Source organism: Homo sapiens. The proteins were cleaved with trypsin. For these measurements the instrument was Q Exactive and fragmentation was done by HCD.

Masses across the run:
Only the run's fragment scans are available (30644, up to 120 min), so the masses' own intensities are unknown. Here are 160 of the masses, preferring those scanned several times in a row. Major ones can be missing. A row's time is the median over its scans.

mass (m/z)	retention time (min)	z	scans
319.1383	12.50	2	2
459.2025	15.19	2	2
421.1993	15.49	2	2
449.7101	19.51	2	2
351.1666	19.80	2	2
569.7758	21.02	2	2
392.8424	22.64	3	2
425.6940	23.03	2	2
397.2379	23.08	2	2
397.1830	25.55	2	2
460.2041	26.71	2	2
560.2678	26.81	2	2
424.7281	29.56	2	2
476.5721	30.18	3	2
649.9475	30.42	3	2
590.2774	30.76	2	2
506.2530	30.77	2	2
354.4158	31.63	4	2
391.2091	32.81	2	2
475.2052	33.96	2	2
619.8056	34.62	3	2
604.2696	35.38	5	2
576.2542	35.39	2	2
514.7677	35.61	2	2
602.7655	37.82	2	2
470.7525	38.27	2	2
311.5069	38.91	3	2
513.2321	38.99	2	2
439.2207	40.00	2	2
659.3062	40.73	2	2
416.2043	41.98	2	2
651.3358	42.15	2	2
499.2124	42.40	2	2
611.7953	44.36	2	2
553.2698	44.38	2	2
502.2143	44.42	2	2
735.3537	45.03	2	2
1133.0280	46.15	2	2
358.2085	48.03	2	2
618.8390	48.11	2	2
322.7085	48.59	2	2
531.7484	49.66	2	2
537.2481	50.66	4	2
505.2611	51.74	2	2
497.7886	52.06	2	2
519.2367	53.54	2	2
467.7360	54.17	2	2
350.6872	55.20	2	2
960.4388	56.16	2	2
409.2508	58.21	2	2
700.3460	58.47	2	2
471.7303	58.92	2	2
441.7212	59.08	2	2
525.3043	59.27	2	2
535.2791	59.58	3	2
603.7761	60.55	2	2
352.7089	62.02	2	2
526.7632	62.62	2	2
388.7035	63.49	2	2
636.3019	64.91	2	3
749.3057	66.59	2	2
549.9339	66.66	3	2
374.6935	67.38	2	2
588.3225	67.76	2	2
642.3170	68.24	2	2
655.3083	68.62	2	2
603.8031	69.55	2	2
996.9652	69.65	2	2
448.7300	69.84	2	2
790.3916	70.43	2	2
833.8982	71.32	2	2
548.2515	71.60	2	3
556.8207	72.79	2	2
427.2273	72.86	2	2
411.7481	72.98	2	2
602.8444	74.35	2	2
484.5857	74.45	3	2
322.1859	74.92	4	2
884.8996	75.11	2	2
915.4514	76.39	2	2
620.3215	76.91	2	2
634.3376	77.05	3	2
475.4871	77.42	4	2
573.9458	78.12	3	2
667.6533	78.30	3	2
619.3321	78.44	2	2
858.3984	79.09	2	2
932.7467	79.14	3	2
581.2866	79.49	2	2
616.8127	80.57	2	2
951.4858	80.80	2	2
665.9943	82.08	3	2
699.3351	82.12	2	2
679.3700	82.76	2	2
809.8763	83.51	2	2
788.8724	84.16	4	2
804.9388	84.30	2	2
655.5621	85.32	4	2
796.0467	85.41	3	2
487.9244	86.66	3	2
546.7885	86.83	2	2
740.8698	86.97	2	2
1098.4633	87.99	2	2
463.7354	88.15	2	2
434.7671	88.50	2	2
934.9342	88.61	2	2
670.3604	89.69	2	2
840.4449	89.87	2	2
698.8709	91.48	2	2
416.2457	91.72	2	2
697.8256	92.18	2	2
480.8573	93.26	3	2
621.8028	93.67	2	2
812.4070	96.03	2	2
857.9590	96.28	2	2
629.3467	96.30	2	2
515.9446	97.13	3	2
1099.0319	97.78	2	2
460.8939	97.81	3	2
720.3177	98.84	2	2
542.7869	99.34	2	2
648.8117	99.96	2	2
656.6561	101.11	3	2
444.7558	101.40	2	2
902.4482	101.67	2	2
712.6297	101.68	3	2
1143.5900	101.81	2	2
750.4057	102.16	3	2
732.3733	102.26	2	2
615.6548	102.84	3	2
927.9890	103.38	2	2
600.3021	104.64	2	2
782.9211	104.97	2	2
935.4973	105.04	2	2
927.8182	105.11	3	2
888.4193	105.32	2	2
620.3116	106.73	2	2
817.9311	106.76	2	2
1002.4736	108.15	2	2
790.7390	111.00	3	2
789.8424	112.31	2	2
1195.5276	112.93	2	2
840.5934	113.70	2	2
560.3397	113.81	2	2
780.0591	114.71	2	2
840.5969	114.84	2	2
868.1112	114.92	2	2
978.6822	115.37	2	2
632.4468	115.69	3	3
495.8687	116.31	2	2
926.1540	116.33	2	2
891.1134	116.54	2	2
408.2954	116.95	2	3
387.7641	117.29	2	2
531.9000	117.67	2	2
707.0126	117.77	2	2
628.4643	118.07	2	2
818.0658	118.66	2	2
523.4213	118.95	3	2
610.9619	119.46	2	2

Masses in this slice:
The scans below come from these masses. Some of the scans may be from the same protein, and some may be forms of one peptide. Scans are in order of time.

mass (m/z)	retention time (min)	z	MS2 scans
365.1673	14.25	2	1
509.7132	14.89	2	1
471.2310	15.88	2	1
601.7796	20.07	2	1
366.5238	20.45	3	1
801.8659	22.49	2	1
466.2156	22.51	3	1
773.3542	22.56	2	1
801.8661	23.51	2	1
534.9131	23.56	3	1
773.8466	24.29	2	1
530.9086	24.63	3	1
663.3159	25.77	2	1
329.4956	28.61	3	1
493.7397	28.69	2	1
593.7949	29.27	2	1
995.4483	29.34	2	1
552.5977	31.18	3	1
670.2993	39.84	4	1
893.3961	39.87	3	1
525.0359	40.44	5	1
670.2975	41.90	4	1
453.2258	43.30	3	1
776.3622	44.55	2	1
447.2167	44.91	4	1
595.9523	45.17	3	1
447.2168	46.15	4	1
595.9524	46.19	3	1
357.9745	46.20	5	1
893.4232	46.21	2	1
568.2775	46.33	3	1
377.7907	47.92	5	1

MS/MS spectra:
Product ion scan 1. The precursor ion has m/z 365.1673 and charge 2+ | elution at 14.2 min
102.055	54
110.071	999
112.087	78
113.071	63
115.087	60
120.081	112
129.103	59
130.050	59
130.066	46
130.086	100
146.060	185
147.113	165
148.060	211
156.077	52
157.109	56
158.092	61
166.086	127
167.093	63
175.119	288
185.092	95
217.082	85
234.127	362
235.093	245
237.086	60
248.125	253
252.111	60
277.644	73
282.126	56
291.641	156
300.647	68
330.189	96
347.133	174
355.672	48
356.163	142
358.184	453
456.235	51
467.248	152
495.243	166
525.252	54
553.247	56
Plausible peptides:
- RGSGHSE | moderate
From: Filaggrin-2 (FLG2, Q5D862), if the peptide is right
Identified fragments:
102.055  E immonium
110.071  H immonium
112.087  R-NH3 immonium
130.050  y1-H2O
148.060  y1
217.082  y2-H2O
235.093  y2
248.125  b5^2+
291.641  b6^2+
330.189  a4
356.163  prec-H2O^2+
358.184  b4
467.248  a5
495.243  b5

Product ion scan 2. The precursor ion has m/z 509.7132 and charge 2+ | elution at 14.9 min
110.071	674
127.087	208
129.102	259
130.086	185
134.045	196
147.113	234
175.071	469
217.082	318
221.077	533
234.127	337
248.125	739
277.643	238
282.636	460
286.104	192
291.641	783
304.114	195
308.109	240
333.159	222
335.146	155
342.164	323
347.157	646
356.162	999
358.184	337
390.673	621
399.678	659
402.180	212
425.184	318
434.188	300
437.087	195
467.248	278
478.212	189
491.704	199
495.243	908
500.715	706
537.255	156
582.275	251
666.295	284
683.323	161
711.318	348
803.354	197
Plausible peptides:
- RGSGHSESSD | very strong
From: Filaggrin-2 (FLG2, Q5D862)
Identified fragments:
110.071  H immonium
134.045  y1
175.071  SS internal
217.082  SE internal
221.077  y2
248.125  b5^2+
282.636  b6-H2O^2+
286.104  SES-H2O internal
291.641  b6^2+
304.114  SES internal
308.109  y3
347.157  b7-H2O^2+
356.162  b7^2+
358.184  b4
390.673  b8-H2O^2+
399.678  b8^2+
434.188  b9-H2O^2+
467.248  a5
478.212  b5-NH3
495.243  b5
582.275  b6
683.323  a7
711.318  b7

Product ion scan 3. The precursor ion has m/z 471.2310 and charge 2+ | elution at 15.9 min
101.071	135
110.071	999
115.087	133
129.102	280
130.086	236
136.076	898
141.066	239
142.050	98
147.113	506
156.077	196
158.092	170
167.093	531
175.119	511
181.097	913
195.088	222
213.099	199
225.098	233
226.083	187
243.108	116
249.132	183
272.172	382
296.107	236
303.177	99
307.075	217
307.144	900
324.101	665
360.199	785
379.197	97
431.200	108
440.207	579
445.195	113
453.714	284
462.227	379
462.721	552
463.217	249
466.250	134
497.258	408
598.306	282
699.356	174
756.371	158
Plausible peptides:
- [Carbamidomethyl]-QGTTHGQR | strong
From: Filaggrin-2 (FLG2, Q5D862)
Identified fragments:
101.071  Q immonium
110.071  H immonium
158.092  a1
175.119  y1
225.098  b2-H2O
226.083  b2-NH3
243.108  b2
249.132  y4^2+
303.177  y2
360.199  y3
462.227  prec-H2O^2+
462.721  prec-NH3^2+
497.258  y4
598.306  y5
699.356  y6
756.371  y7

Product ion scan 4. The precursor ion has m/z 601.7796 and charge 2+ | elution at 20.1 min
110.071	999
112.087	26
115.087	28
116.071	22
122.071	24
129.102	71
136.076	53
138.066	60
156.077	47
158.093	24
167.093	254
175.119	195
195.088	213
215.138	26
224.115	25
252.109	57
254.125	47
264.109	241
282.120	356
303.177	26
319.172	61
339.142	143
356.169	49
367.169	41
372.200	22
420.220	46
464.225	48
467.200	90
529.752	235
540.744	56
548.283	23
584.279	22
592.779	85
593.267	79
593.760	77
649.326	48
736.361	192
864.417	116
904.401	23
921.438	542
Plausible peptides:
- SGHGQSTQTGSR | very strong
From: Filaggrin-2 (FLG2, Q5D862)
Identified fragments:
110.071  H immonium
112.087  R-NH3 immonium
158.093  y1-NH3
167.093  GH-CO internal
175.119  y1
195.088  GH internal
252.109  GHG internal
254.125  a3
264.109  b3-H2O
282.120  b3
319.172  y3
339.142  b4
420.220  y4
467.200  b5
529.752  y10^2+
548.283  y5
592.779  prec-H2O^2+
593.267  prec-NH3^2+
649.326  y6
736.361  y7
864.417  y8
921.438  y9

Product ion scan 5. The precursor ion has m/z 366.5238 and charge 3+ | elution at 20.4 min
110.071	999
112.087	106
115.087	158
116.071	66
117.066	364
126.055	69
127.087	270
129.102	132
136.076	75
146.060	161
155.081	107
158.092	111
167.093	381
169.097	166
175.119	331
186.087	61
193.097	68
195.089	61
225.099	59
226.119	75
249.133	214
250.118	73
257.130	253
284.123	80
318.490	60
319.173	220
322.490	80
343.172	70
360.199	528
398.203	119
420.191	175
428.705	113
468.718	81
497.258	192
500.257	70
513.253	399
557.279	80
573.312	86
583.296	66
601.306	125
Against scan 3, this peptide measures about 156.10 Da heavier. The peaks in common include that scan's y1, y3, y4 and y4^2+.
Plausible peptides:
- [Carbamidomethyl]-RQGTTHGQR | weak
From: Filaggrin-2 (FLG2, Q5D862), if the peptide is right
Identified fragments:
110.071  H immonium
112.087  R-NH3 immonium
158.092  y1-NH3
167.093  HG-CO internal
175.119  y1
186.087  QG internal
195.089  HG internal
249.133  y4^2+
343.172  y3-NH3
360.199  y3
497.258  y4
500.257  b4
573.312  a5
583.296  b5-H2O
601.306  b5

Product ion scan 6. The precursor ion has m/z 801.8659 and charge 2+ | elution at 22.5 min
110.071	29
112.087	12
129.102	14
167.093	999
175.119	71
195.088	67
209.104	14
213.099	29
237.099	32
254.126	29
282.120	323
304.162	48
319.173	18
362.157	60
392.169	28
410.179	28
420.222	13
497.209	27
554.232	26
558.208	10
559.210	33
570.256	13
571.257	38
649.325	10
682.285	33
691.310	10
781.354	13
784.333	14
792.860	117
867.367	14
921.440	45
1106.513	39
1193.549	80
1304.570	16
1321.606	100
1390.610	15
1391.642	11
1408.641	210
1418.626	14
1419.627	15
Plausible peptides:
- H[Carbamidomethyl]SQSGQGQSTQTGSR | weak
- [Carbamidomethyl]-HSQSGQGQSTQTGSR | very weak
Too few site-determining ions to place the modification firmly.
From: Filaggrin-2 (FLG2, Q5D862)
Identified fragments under the best match:
110.071  H immonium
112.087  R-NH3 immonium
167.093  a1
175.119  y1
254.126  a2
282.120  b2
319.173  y3
392.169  b3-H2O
410.179  b3
420.222  y4
497.209  b4
554.232  b5
649.325  y6
682.285  b6
792.860  prec-H2O^2+
867.367  b8
921.440  y9
1106.513  y11
1193.549  y12
1304.570  y13-NH3
1321.606  y13
1390.610  y14-H2O
1408.641  y14

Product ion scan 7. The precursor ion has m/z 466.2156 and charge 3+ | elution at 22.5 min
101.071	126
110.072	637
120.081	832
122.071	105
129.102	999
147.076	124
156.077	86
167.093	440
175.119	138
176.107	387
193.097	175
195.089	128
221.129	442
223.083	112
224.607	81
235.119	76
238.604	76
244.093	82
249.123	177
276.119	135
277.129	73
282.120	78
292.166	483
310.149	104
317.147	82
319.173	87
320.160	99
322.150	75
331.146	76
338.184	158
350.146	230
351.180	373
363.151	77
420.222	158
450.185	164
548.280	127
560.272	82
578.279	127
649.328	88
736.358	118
Against scan 4, the neutral mass is about 194.08 Da heavier. The peaks in common include that scan's y1, y3, y4, y5, y6 and y7.
Plausible peptides:
- GHSGHGQSTQTGSR | very strong
From: Filaggrin-2 (FLG2, Q5D862)
Identified fragments:
101.071  Q immonium
110.072  H immonium
167.093  a2
175.119  y1
195.089  b2
238.604  b5^2+
282.120  b3
317.147  QST internal
319.173  y3
331.146  b7^2+
420.222  y4
548.280  y5
649.328  y6
736.358  y7

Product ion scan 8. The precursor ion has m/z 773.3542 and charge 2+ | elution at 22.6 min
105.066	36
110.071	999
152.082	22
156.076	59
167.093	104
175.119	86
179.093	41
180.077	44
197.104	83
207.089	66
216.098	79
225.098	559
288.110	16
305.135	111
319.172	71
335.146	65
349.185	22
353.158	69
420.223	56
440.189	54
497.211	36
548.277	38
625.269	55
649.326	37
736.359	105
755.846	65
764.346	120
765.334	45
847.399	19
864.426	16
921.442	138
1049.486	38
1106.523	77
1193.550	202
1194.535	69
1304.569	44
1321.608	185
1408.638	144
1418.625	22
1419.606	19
Plausible peptides:
- HSQSGQGQSTQTGSR | very strong
From: Filaggrin-2 (FLG2, Q5D862)
Identified fragments:
110.071  H immonium
175.119  y1
197.104  a2
207.089  b2-H2O
216.098  SQ internal
225.098  b2
319.172  y3
335.146  b3-H2O
353.158  b3
420.223  y4
440.189  b4
497.211  b5
548.277  y5
625.269  b6
649.326  y6
736.359  y7
764.346  prec-H2O^2+
847.399  y8-NH3
864.426  y8
921.442  y9
1049.486  y10
1106.523  y11
1193.550  y12
1304.569  y13-NH3
1321.608  y13
1408.638  y14

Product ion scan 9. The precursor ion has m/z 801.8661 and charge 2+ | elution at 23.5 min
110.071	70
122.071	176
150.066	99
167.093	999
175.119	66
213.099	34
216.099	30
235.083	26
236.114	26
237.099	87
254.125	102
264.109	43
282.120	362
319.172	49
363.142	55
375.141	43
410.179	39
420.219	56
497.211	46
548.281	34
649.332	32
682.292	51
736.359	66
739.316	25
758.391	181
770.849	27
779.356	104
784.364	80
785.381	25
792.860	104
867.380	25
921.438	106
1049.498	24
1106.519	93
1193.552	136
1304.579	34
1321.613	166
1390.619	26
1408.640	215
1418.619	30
Against scan 8, the neutral mass is about 57.02 Da heavier. Recurring here: scan 8's y6, y7, y9, y10, y11, y12, y13 and y14. Moved by the same mass: that scan's b2 to 282.120, b3 to 410.179, b4 to 497.211, b6 to 682.292.
Plausible peptides:
- H[Carbamidomethyl]SQSGQGQSTQTGSR | moderate
- [Carbamidomethyl]-HSQSGQGQSTQTGSR | very weak
Too few site-determining ions to place the modification firmly.
From: Filaggrin-2 (FLG2, Q5D862)
Identified fragments under the best match:
110.071  H immonium
167.093  a1
175.119  y1
216.099  SQ internal
254.125  a2
264.109  b2-H2O
282.120  b2
319.172  y3
410.179  b3
420.219  y4
497.211  b4
548.281  y5
649.332  y6
682.292  b6
736.359  y7
739.316  b7
792.860  prec-H2O^2+
867.380  b8
921.438  y9
1049.498  y10
1106.519  y11
1193.552  y12
1304.579  y13-NH3
1321.613  y13
1408.640  y14

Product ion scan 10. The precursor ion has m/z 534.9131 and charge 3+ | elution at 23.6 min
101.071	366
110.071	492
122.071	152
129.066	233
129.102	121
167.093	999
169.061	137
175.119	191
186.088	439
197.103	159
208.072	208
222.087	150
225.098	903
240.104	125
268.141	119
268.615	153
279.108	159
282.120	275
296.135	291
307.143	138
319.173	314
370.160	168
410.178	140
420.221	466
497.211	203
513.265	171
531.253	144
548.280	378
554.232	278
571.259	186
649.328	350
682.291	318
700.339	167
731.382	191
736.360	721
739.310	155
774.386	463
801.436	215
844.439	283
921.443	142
Plausible peptides:
- [Carbamidomethyl]-HSQSGQGQSTQTGSR | weak
- H[Carbamidomethyl]SQSGQGQSTQTGSR | very weak
Too few site-determining ions to place the modification firmly.
From: Filaggrin-2 (FLG2, Q5D862), if the peptide is right
Identified fragments under the best match:
101.071  Q immonium
110.071  H immonium
167.093  a1
175.119  y1
186.088  GQ internal
240.104  b4-H2O^2+
268.615  b5-H2O^2+
282.120  b2
319.173  y3
370.160  b7^2+
410.178  b3
420.221  y4
497.211  b4
531.253  y5-NH3
548.280  y5
554.232  b5
649.328  y6
682.291  b6
736.360  y7
739.310  b7
921.443  y9

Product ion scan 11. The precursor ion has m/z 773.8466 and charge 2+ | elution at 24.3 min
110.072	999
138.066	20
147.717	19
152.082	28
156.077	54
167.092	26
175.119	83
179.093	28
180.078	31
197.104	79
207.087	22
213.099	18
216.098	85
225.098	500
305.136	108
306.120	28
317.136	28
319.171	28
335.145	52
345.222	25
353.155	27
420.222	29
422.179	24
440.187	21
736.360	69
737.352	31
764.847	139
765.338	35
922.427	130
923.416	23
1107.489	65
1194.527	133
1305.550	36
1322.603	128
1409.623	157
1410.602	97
Against scan 8, this peptide measures about 0.98 Da heavier. Shared peaks include that scan's b2, b3, b4, y1, y3, y4 and y7. Shifted by that mass: that scan's y9 to 922.427, y11 to 1107.489, y12 to 1194.527, y13 to 1322.603, y14 to 1409.623.
Plausible peptides:
- HSQSGQGQ[Deamidated]STQTGSR | moderate
- HSQSGQGQSTQ[Deamidated]TGSR | very weak
Too few site-determining ions to place the modification firmly.
From: Filaggrin-2 (FLG2, Q5D862)
Identified fragments under the best match:
110.072  H immonium
175.119  y1
197.104  a2
207.087  b2-H2O
216.098  SQ internal
225.098  b2
319.171  y3
335.145  b3-H2O
353.155  b3
420.222  y4
422.179  b4-H2O
440.187  b4
736.360  y7
764.847  prec-H2O^2+
765.338  prec-NH3^2+
922.427  y9
1107.489  y11
1194.527  y12
1305.550  y13-NH3
1322.603  y13
1409.623  y14

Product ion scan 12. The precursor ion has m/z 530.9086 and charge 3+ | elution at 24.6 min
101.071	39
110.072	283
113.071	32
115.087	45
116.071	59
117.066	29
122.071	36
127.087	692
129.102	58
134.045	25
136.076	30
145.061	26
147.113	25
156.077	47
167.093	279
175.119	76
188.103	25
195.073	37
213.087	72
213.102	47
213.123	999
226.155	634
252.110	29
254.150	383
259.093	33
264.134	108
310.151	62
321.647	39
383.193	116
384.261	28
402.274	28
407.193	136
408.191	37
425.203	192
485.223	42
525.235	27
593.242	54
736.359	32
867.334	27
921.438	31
Plausible peptides:
- H[Carbamidomethyl]GHSGHGQSTQTGSR | very weak
- [Carbamidomethyl]-HGHSGHGQSTQTGSR | very weak
Too few site-determining ions to place the modification firmly.
From: Filaggrin-2 (FLG2, Q5D862), if the peptide is right
Identified fragments under the best match:
101.071  Q immonium
110.072  H immonium
167.093  a1
175.119  y1
252.110  b2
525.235  prec-NH3^3+
736.359  y7
921.438  y9

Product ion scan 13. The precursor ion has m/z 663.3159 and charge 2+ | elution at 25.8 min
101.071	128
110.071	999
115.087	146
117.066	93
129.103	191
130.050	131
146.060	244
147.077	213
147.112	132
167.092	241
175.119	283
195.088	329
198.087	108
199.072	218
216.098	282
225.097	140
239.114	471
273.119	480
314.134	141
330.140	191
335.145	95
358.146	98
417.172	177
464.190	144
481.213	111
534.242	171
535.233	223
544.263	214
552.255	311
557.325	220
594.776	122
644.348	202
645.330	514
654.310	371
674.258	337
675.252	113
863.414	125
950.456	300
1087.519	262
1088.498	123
Plausible peptides:
- HTHSGHTHGQAR | moderate
From: Filaggrin-2 (FLG2, Q5D862), if the peptide is right
Identified fragments:
101.071  Q immonium
110.071  H immonium
175.119  y1
239.114  b2
544.263  y10^2+
594.776  y11^2+
654.310  prec-H2O^2+
863.414  y8
950.456  y9
1087.519  y10

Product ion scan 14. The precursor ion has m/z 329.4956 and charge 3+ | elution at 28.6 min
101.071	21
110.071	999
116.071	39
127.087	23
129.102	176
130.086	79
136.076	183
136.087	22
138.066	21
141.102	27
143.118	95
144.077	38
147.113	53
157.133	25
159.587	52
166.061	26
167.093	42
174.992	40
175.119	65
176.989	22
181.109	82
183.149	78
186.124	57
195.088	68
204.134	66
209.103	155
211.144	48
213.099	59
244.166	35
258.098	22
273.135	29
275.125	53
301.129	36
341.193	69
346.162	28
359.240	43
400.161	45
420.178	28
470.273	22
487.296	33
Plausible peptides:
- HAHYHHGK | very strong
From: Filaggrin-2 (FLG2, Q5D862)
Identified fragments:
110.071  H immonium
129.102  y1-H2O
130.086  y1-NH3
136.076  Y immonium
147.113  y1
167.093  HG-CO internal
181.109  a2
186.124  y2-H2O
195.088  HG internal
204.134  y2
209.103  b2
273.135  HY-CO internal
275.125  HH internal
301.129  HY internal
341.193  y3
346.162  b3

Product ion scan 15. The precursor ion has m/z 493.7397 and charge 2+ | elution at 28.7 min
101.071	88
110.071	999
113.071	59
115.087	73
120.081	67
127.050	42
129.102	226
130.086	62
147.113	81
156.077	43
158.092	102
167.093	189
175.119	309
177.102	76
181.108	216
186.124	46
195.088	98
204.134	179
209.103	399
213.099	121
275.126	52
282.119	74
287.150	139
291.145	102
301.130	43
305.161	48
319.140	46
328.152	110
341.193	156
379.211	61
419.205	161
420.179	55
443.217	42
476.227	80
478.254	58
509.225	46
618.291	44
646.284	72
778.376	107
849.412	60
Same neutral mass as scan 14, at another charge and at about the same time. Recurring here: that scan's b2, y1, y2 and y3.
Plausible peptides:
- HAHYHHGK | very strong
From: Filaggrin-2 (FLG2, Q5D862)
Identified fragments:
110.071  H immonium
129.102  y1-H2O
130.086  y1-NH3
147.113  y1
167.093  HG-CO internal
181.108  a2
186.124  y2-H2O
195.088  HG internal
204.134  y2
209.103  b2
275.126  HH internal
301.130  HY internal
328.152  b3-H2O
341.193  y3
478.254  y4
509.225  b4
618.291  a5
646.284  b5
778.376  y6
849.412  y7

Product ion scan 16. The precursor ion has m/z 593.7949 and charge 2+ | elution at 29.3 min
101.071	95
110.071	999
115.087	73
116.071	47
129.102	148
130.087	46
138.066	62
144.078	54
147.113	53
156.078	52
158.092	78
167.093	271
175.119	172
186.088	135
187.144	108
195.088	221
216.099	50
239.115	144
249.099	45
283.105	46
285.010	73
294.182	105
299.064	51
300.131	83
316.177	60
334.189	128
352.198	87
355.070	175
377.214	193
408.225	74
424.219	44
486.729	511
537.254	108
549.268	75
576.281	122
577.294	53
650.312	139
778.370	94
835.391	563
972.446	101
Plausible peptides:
- ITHGQTGDTTR | very strong
From: Filaggrin-2 (FLG2, Q5D862)
Identified fragments:
101.071  Q immonium
110.071  H immonium
158.092  y1-NH3
167.093  HG-CO internal
175.119  y1
186.088  GQ internal
187.144  a2
195.088  HG internal
239.115  TH internal
334.189  b3-H2O
352.198  b3
377.214  y3
486.729  y9^2+
537.254  y10^2+
549.268  y5
650.312  y6
778.370  y7
835.391  y8
972.446  y9

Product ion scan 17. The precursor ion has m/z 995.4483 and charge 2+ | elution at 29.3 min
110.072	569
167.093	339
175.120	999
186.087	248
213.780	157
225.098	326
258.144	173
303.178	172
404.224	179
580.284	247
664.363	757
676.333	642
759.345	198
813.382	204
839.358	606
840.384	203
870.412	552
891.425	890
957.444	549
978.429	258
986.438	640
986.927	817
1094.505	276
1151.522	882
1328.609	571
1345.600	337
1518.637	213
Plausible peptides:
- GQTGEATGHGHSGHGQSTQR | very strong
From: Filaggrin-2 (FLG2, Q5D862)
Identified fragments:
110.072  H immonium
175.120  y1
186.087  b2
225.098  HS internal
303.178  y2
404.224  y3
676.333  y6
759.345  y15^2+
813.382  y7
839.358  b9
870.412  y8
957.444  y9
986.438  prec-H2O^2+
986.927  prec-NH3^2+
1094.505  y10
1151.522  y11
1345.600  y13

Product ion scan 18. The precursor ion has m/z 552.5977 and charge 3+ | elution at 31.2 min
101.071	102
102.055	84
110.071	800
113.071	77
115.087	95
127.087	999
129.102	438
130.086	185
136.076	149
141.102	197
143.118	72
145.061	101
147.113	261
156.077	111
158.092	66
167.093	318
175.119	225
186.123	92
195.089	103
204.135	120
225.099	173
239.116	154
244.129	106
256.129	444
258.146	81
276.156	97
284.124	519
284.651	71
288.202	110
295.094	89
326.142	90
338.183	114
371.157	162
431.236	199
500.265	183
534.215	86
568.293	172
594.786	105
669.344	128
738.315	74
Plausible peptides:
- SGVSHTHSGHTHGQAR | strong
From: Filaggrin-2 (FLG2, Q5D862)
Identified fragments:
101.071  Q immonium
110.071  H immonium
145.061  b2
158.092  y1-NH3
175.119  y1
244.129  b3
284.651  y5^2+
431.236  y4
568.293  y5
594.786  y11^2+
669.344  y6

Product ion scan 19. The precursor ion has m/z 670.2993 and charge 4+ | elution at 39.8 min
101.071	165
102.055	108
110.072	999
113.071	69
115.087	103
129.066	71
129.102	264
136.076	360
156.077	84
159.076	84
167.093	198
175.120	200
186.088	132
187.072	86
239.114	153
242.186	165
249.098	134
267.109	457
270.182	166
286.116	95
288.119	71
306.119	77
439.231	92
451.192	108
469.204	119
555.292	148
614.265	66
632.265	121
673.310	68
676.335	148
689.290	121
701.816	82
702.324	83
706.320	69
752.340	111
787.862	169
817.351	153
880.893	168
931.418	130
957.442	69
Plausible peptides:
- HETTYGQTGEATGHGH[Carbamidomethyl]SGHGQSTQR | very weak
- HETTYGQTGEATGH[Carbamidomethyl]GHSGHGQSTQR | very weak
Too few site-determining ions to place the modification firmly.
From: Filaggrin-2 (FLG2, Q5D862), if the peptide is right
Identified fragments under the best match:
101.071  Q immonium
102.055  E immonium
110.072  H immonium
136.076  Y immonium
159.076  TG internal
175.120  y1
186.088  GQ internal
187.072  GE internal
239.114  a2
249.098  b2-H2O
267.109  b2
288.119  TGE internal
451.192  b4-H2O
469.204  b4
614.265  b5-H2O
632.265  b5
673.310  y12^2+
676.335  y6
689.290  b6
701.816  y13^2+
702.324  y13^2+ isotope
752.340  y14^2+
787.862  y15^2+
817.351  b7
880.893  y17^2+
931.418  y18^2+
957.442  y9

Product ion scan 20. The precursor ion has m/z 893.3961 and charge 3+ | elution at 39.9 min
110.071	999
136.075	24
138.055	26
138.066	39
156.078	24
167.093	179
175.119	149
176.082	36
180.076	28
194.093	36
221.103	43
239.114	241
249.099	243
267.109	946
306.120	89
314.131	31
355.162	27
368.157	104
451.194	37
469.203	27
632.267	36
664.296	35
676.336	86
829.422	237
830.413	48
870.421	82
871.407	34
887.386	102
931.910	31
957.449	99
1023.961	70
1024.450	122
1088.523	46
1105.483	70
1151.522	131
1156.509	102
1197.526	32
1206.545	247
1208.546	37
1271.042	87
Plausible peptides:
- HETTYGQTGEATGHGH[Carbamidomethyl]SGHGQSTQR | very weak
- HETTYGQTGEATGH[Carbamidomethyl]GHSGHGQSTQR | very weak
Too few site-determining ions to place the modification firmly.
From: Filaggrin-2 (FLG2, Q5D862), if the peptide is right
Identified fragments under the best match:
110.071  H immonium
136.075  Y immonium
175.119  y1
239.114  a2
249.099  b2-H2O
267.109  b2
368.157  b3
451.194  b4-H2O
469.203  b4
632.267  b5
664.296  y12-H2O^2+
676.336  y6
870.421  y8
887.386  prec-H2O^3+
957.449  y9
1023.961  y20^2+
1105.483  y21^2+
1151.522  y10
1197.526  y23-H2O^2+
1206.545  y23^2+
1208.546  y11
1271.042  y24^2+

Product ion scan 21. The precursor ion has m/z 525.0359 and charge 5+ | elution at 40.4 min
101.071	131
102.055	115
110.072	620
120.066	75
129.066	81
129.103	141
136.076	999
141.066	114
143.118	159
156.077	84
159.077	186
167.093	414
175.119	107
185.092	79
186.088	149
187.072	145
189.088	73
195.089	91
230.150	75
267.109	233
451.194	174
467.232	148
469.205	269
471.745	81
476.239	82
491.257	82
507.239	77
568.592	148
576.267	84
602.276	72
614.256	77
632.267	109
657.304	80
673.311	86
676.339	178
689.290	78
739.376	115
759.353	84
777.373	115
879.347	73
Relative to scan 17, this peptide measures about 631.26 Da heavier. Shared peaks include scan 17's y1, y6 and y15^2+.
Plausible peptides:
- HETTYGQTGEATGHGHSGHGQSTQR | very strong
From: Filaggrin-2 (FLG2, Q5D862)
Identified fragments:
101.071  Q immonium
102.055  E immonium
110.072  H immonium
136.076  Y immonium
141.066  TG-H2O internal
159.077  TG internal
167.093  GH-CO internal
175.119  y1
186.088  GQ internal
187.072  GE internal
189.088  ST internal
195.089  GH internal
267.109  b2
451.194  b4-H2O
469.205  b4
491.257  y4
568.592  y17^3+
576.267  y11^2+
602.276  y18^3+
614.256  b5-H2O
632.267  b5
673.311  y13^2+
676.339  y6
689.290  b6
759.353  y15^2+

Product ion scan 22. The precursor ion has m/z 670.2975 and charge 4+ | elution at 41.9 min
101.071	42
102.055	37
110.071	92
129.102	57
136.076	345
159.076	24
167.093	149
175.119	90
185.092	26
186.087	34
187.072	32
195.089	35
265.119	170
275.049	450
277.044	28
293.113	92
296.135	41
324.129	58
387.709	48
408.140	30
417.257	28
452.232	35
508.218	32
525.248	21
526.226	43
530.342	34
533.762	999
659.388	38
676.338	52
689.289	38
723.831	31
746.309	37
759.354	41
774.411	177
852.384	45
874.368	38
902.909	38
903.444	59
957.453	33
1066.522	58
Relative to scan 21, the neutral mass is about 57.02 Da heavier. Shared peaks include scan 21's y1, y6 and y15^2+. Moved by the same mass: scan 21's b2 to 324.129, b4 to 526.226, b5 to 689.289, b6 to 746.309.
Plausible peptides:
- [Carbamidomethyl]-HETTYGQTGEATGHGHSGHGQSTQR | weak
- H[Carbamidomethyl]ETTYGQTGEATGHGHSGHGQSTQR | very weak
Too few site-determining ions to place the modification firmly.
From: Filaggrin-2 (FLG2, Q5D862)
Identified fragments under the best match:
101.071  Q immonium
102.055  E immonium
110.071  H immonium
136.076  Y immonium
167.093  a1
175.119  y1
195.089  b1
296.135  a2
324.129  b2
508.218  b4-H2O
526.226  b4
676.338  y6
689.289  b5
723.831  y14^2+
746.309  b6
759.354  y15^2+
852.384  y17^2+
874.368  b7
902.909  y18^2+
957.453  y9

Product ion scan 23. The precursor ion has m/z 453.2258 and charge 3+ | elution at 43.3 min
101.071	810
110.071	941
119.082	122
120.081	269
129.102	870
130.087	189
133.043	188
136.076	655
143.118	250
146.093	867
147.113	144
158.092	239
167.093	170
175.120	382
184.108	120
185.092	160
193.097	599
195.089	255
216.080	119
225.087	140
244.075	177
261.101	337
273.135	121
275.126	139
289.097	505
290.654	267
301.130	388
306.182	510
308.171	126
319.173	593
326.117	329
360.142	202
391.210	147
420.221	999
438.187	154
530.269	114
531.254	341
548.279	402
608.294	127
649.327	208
Plausible peptides:
- YHHGLTTQTGSR | very strong
From: Filaggrin-2 (FLG2, Q5D862)
Identified fragments:
101.071  Q immonium
110.071  H immonium
136.076  Y immonium
158.092  y1-NH3
167.093  HG-CO internal
175.120  y1
195.089  HG internal
273.135  a2
275.126  HH internal
301.130  b2
308.171  HGL internal
319.173  y3
420.221  y4
438.187  b3
530.269  y5-H2O
531.254  y5-NH3
548.279  y5
608.294  b5
649.327  y6

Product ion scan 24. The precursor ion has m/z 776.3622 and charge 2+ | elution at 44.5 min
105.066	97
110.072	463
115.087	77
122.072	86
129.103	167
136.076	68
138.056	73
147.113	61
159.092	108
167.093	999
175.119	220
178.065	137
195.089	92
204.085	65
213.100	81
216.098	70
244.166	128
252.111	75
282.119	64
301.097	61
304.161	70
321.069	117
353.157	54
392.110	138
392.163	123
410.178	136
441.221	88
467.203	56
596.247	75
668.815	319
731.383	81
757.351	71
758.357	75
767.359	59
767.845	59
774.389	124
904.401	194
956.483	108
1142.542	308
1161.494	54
Plausible peptides:
- SQH[Carbamidomethyl]GESESIVHER | moderate
From: Filaggrin-2 (FLG2, Q5D862), if the peptide is right
Identified fragments:
110.072  H immonium
175.119  y1
216.098  b2
304.161  y2
410.178  b3
441.221  y3
467.203  b4
596.247  b5
668.815  y11^2+
767.359  prec-H2O^2+
767.845  prec-NH3^2+
956.483  y8
1142.542  y10

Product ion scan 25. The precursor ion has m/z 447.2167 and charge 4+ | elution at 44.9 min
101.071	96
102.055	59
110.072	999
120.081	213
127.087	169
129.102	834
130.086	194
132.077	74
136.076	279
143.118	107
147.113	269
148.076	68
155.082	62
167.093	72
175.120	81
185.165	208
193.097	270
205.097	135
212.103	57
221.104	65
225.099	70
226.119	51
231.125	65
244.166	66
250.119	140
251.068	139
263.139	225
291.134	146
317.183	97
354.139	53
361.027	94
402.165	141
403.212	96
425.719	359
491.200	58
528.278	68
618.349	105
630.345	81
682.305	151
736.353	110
Plausible peptides:
- HSEHIHTQAGSH[Carbamidomethyl]YPK | very weak
- HSEHIH[Carbamidomethyl]TQAGSHYPK | very weak
Too few site-determining ions to place the modification firmly.
From: Filaggrin-2 (FLG2, Q5D862), if the peptide is right
Identified fragments under the best match:
101.071  Q immonium
102.055  E immonium
110.072  H immonium
129.102  y1-H2O
130.086  y1-NH3
136.076  Y immonium
147.113  y1
225.099  b2
244.166  y2
354.139  b3
491.200  b4

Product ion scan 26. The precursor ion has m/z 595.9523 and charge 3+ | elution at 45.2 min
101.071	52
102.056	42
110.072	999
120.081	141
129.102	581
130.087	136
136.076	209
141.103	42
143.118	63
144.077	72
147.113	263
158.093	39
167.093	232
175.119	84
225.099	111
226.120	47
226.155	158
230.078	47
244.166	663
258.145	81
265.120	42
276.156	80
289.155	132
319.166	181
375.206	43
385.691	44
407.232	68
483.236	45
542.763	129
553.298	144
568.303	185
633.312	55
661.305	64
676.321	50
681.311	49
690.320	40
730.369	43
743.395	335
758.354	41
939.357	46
Plausible peptides:
- HSEH[Carbamidomethyl]IHTQAGSHYPK | very weak
- HSE[Carbamidomethyl]HIHTQAGSHYPK | very weak
Too few site-determining ions to place the modification firmly.
From: Filaggrin-2 (FLG2, Q5D862), if the peptide is right
Identified fragments under the best match:
101.071  Q immonium
102.056  E immonium
110.072  H immonium
129.102  y1-H2O
130.087  y1-NH3
136.076  Y immonium
147.113  y1
225.099  b2
226.155  y2-H2O
244.166  y2
407.232  y3
633.312  a5
661.305  b5
681.311  b12-H2O^2+
690.320  b12^2+

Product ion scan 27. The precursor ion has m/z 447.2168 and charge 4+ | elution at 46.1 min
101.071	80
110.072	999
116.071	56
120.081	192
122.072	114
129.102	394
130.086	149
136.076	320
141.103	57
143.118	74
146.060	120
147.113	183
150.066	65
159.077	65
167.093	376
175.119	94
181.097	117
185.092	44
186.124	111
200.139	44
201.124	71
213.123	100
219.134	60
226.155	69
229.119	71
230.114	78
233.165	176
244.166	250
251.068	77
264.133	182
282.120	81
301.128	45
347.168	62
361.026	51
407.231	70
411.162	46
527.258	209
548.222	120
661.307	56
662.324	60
Plausible peptides:
- [Carbamidomethyl]-HSEHIHTQAGSHYPK | weak
- H[Carbamidomethyl]SEHIHTQAGSHYPK | very weak
Too few site-determining ions to place the modification firmly.
From: Filaggrin-2 (FLG2, Q5D862), if the peptide is right
Identified fragments under the best match:
101.071  Q immonium
110.072  H immonium
129.102  y1-H2O
130.086  y1-NH3
136.076  Y immonium
147.113  y1
167.093  a1
226.155  y2-H2O
230.114  TQ internal
244.166  y2
264.133  y4-NH3^2+
282.120  b2
301.128  HY internal
407.231  y3
411.162  b3
527.258  y4-NH3
548.222  b4
661.307  b5

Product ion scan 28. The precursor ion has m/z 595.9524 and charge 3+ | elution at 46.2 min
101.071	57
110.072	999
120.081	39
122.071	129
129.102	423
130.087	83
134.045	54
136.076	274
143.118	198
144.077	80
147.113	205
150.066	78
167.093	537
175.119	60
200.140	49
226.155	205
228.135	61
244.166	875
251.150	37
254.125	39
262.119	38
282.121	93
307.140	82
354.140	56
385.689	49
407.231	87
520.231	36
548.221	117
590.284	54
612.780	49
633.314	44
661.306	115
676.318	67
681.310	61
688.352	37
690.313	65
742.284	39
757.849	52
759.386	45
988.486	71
Plausible peptides:
- [Carbamidomethyl]-HSEHIHTQAGSHYPK | very weak
- H[Carbamidomethyl]SEHIHTQAGSHYPK | very weak
- HSEH[Carbamidomethyl]IHTQAGSHYPK | very weak
Too few site-determining ions to place the modification firmly.
From: Filaggrin-2 (FLG2, Q5D862), if the peptide is right
Identified fragments under the best match:
101.071  Q immonium
110.072  H immonium
129.102  y1-H2O
130.087  y1-NH3
136.076  Y immonium
147.113  y1
167.093  a1
226.155  y2-H2O
244.166  y2
251.150  HI internal
254.125  a2
282.121  b2
354.140  SEH internal
407.231  y3
520.231  a4
548.221  b4
590.284  prec-NH3^3+
612.780  b11-H2O^2+
633.314  a5
661.306  b5
681.310  b12-H2O^2+
690.313  b12^2+
759.386  y7
988.486  y9

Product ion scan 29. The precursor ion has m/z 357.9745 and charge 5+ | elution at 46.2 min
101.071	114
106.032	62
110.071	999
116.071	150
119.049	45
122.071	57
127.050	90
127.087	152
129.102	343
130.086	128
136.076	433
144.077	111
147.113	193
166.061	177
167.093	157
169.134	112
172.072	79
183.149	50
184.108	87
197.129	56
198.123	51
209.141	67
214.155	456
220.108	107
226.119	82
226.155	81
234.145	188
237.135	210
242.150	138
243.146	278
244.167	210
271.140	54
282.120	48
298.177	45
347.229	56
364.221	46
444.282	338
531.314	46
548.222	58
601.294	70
Plausible peptides:
- [Carbamidomethyl]-HSEHIHTQAGSHYPK | very weak
- H[Carbamidomethyl]SEHIHTQAGSHYPK | very weak
Too few site-determining ions to place the modification firmly.
From: Filaggrin-2 (FLG2, Q5D862), if the peptide is right
Identified fragments under the best match:
101.071  Q immonium
110.071  H immonium
129.102  y1-H2O
130.086  y1-NH3
136.076  Y immonium
147.113  y1
167.093  a1
226.155  y2-H2O
244.167  y2
282.120  b2
548.222  b4

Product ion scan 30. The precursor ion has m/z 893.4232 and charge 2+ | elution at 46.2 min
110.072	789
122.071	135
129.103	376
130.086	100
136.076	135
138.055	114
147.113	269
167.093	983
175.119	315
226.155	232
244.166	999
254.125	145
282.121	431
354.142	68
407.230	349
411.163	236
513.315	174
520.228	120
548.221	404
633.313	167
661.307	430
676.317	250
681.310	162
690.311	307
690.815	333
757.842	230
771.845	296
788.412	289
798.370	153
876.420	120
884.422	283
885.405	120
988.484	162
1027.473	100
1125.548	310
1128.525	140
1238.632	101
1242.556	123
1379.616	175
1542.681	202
Plausible peptides:
- [Carbamidomethyl]-HSEHIHTQAGSHYPK | weak
- H[Carbamidomethyl]SEHIHTQAGSHYPK | very weak
Too few site-determining ions to place the modification firmly.
From: Filaggrin-2 (FLG2, Q5D862), if the peptide is right
Identified fragments under the best match:
110.072  H immonium
129.103  y1-H2O
130.086  y1-NH3
136.076  Y immonium
147.113  y1
167.093  a1
226.155  y2-H2O
244.166  y2
254.125  a2
282.121  b2
354.142  SEH internal
407.230  y3
411.163  b3
520.228  a4
548.221  b4
633.313  a5
661.307  b5
681.310  b12-H2O^2+
690.311  b12^2+
690.815  b12^2+ isotope
771.845  b13^2+
798.370  b6
884.422  prec-H2O^2+
988.484  y9
1027.473  b8
1125.548  y10
1238.632  y11
1242.556  b11
1379.616  b12
1542.681  b13

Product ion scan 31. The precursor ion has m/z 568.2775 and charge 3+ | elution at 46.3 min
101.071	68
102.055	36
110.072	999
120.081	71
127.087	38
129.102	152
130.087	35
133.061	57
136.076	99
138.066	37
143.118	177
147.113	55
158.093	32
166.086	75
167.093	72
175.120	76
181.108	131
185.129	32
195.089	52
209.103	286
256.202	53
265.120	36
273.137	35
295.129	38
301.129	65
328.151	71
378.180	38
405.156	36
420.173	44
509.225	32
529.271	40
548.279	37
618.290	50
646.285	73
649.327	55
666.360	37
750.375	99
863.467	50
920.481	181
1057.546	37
Compared with scan 23, the neutral mass is about 345.16 Da heavier. Shared peaks include scan 23's y1, y5 and y6. Moved by the same mass: scan 23's b2 to 646.285 (b5 here).
Plausible peptides:
- HAHYHHGLTTQTGSR | very strong
From: Filaggrin-2 (FLG2, Q5D862)
Identified fragments:
101.071  Q immonium
110.072  H immonium
136.076  Y immonium
158.093  y1-NH3
167.093  HG-CO internal
175.120  y1
181.108  a2
195.089  HG internal
209.103  b2
273.137  HY-CO internal
301.129  HY internal
328.151  b3-H2O
509.225  b4
529.271  y10^2+
548.279  y5
618.290  a5
646.285  b5
649.327  y6
750.375  y7
863.467  y8
920.481  y9
1057.546  y10

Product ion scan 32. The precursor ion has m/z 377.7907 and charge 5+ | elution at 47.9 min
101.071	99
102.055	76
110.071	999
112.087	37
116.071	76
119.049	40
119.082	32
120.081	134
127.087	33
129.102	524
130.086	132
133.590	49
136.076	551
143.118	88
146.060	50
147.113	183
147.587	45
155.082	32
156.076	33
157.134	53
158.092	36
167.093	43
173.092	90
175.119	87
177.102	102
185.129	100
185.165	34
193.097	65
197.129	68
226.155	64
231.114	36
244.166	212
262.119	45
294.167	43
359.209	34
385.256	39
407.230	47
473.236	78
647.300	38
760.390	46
Plausible peptides:
- RHSEHIHTQAGSHYPK | strong
From: Filaggrin-2 (FLG2, Q5D862)
Identified fragments:
101.071  Q immonium
102.055  E immonium
110.071  H immonium
112.087  R-NH3 immonium
129.102  y1-H2O
130.086  y1-NH3
136.076  Y immonium
147.113  y1
147.587  b2^2+
226.155  y2-H2O
244.166  y2
294.167  b2
407.230  y3
647.300  b5
760.390  b6

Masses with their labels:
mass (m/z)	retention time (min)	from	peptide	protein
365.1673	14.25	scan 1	RGSGHSE (uncertain)	FLG2, if the peptide is right
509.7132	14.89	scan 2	RGSGHSESSD	FLG2
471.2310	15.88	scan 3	[Carbamidomethyl]-QGTTHGQR	FLG2
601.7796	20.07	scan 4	SGHGQSTQTGSR	FLG2
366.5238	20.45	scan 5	[Carbamidomethyl]-RQGTTHGQR (uncertain)	FLG2, if the peptide is right
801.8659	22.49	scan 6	H[Carbamidomethyl]SQSGQGQSTQTGSR (site uncertain)	FLG2
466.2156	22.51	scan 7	GHSGHGQSTQTGSR	FLG2
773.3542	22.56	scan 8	HSQSGQGQSTQTGSR	FLG2
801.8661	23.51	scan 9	H[Carbamidomethyl]SQSGQGQSTQTGSR (site uncertain)	FLG2
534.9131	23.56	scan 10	[Carbamidomethyl]-HSQSGQGQSTQTGSR (only a guess)	FLG2, if the peptide is right
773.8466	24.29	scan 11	HSQSGQGQ[Deamidated]STQTGSR (site uncertain)	FLG2
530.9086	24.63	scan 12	H[Carbamidomethyl]GHSGHGQSTQTGSR (only a guess)	FLG2, if the peptide is right
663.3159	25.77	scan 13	HTHSGHTHGQAR (uncertain)	FLG2, if the peptide is right
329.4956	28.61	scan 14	HAHYHHGK	FLG2
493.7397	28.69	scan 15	HAHYHHGK	FLG2
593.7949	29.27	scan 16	ITHGQTGDTTR	FLG2
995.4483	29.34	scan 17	GQTGEATGHGHSGHGQSTQR	FLG2
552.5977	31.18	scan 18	SGVSHTHSGHTHGQAR	FLG2
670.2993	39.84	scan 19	HETTYGQTGEATGHGH[Carbamidomethyl]SGHGQSTQR (only a guess)	FLG2, if the peptide is right
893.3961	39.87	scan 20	HETTYGQTGEATGHGH[Carbamidomethyl]SGHGQSTQR (only a guess)	FLG2, if the peptide is right
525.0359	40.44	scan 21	HETTYGQTGEATGHGHSGHGQSTQR	FLG2
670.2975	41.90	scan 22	[Carbamidomethyl]-HETTYGQTGEATGHGHSGHGQSTQR (site uncertain)	FLG2
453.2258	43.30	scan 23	YHHGLTTQTGSR	FLG2
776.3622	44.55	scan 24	SQH[Carbamidomethyl]GESESIVHER (uncertain)	FLG2, if the peptide is right
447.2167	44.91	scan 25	HSEHIHTQAGSH[Carbamidomethyl]YPK (only a guess)	FLG2, if the peptide is right
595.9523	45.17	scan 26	HSEH[Carbamidomethyl]IHTQAGSHYPK (only a guess)	FLG2, if the peptide is right
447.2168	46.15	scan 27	[Carbamidomethyl]-HSEHIHTQAGSHYPK (only a guess)	FLG2, if the peptide is right
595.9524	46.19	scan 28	[Carbamidomethyl]-HSEHIHTQAGSHYPK (only a guess)	FLG2, if the peptide is right
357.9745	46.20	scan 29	[Carbamidomethyl]-HSEHIHTQAGSHYPK (only a guess)	FLG2, if the peptide is right
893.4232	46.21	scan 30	[Carbamidomethyl]-HSEHIHTQAGSHYPK (uncertain)	FLG2, if the peptide is right
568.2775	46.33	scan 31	HAHYHHGLTTQTGSR	FLG2
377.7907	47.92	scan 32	RHSEHIHTQAGSHYPK	FLG2

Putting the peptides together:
- Scans 2, 3, 4, 6, 7, 8, 9, 11, 14, 15, 16, 17, 18, 21, 22, 23, 31 and 32: 13 peptides of Filaggrin-2 (FLG2, Q5D862). These scans cover residues 1249-1263, 1287-1302, 1311-1318, 1325-1338, 1388-1412, 1420-1429, 1478-1485, 1542-1552, 1705-1719 and 1738-1753 of its 2391 residues. Scans 1, 5, 10, 12, 13, 19, 20, 24, 25, 26, 27, 28, 29 and 30 may belong here too.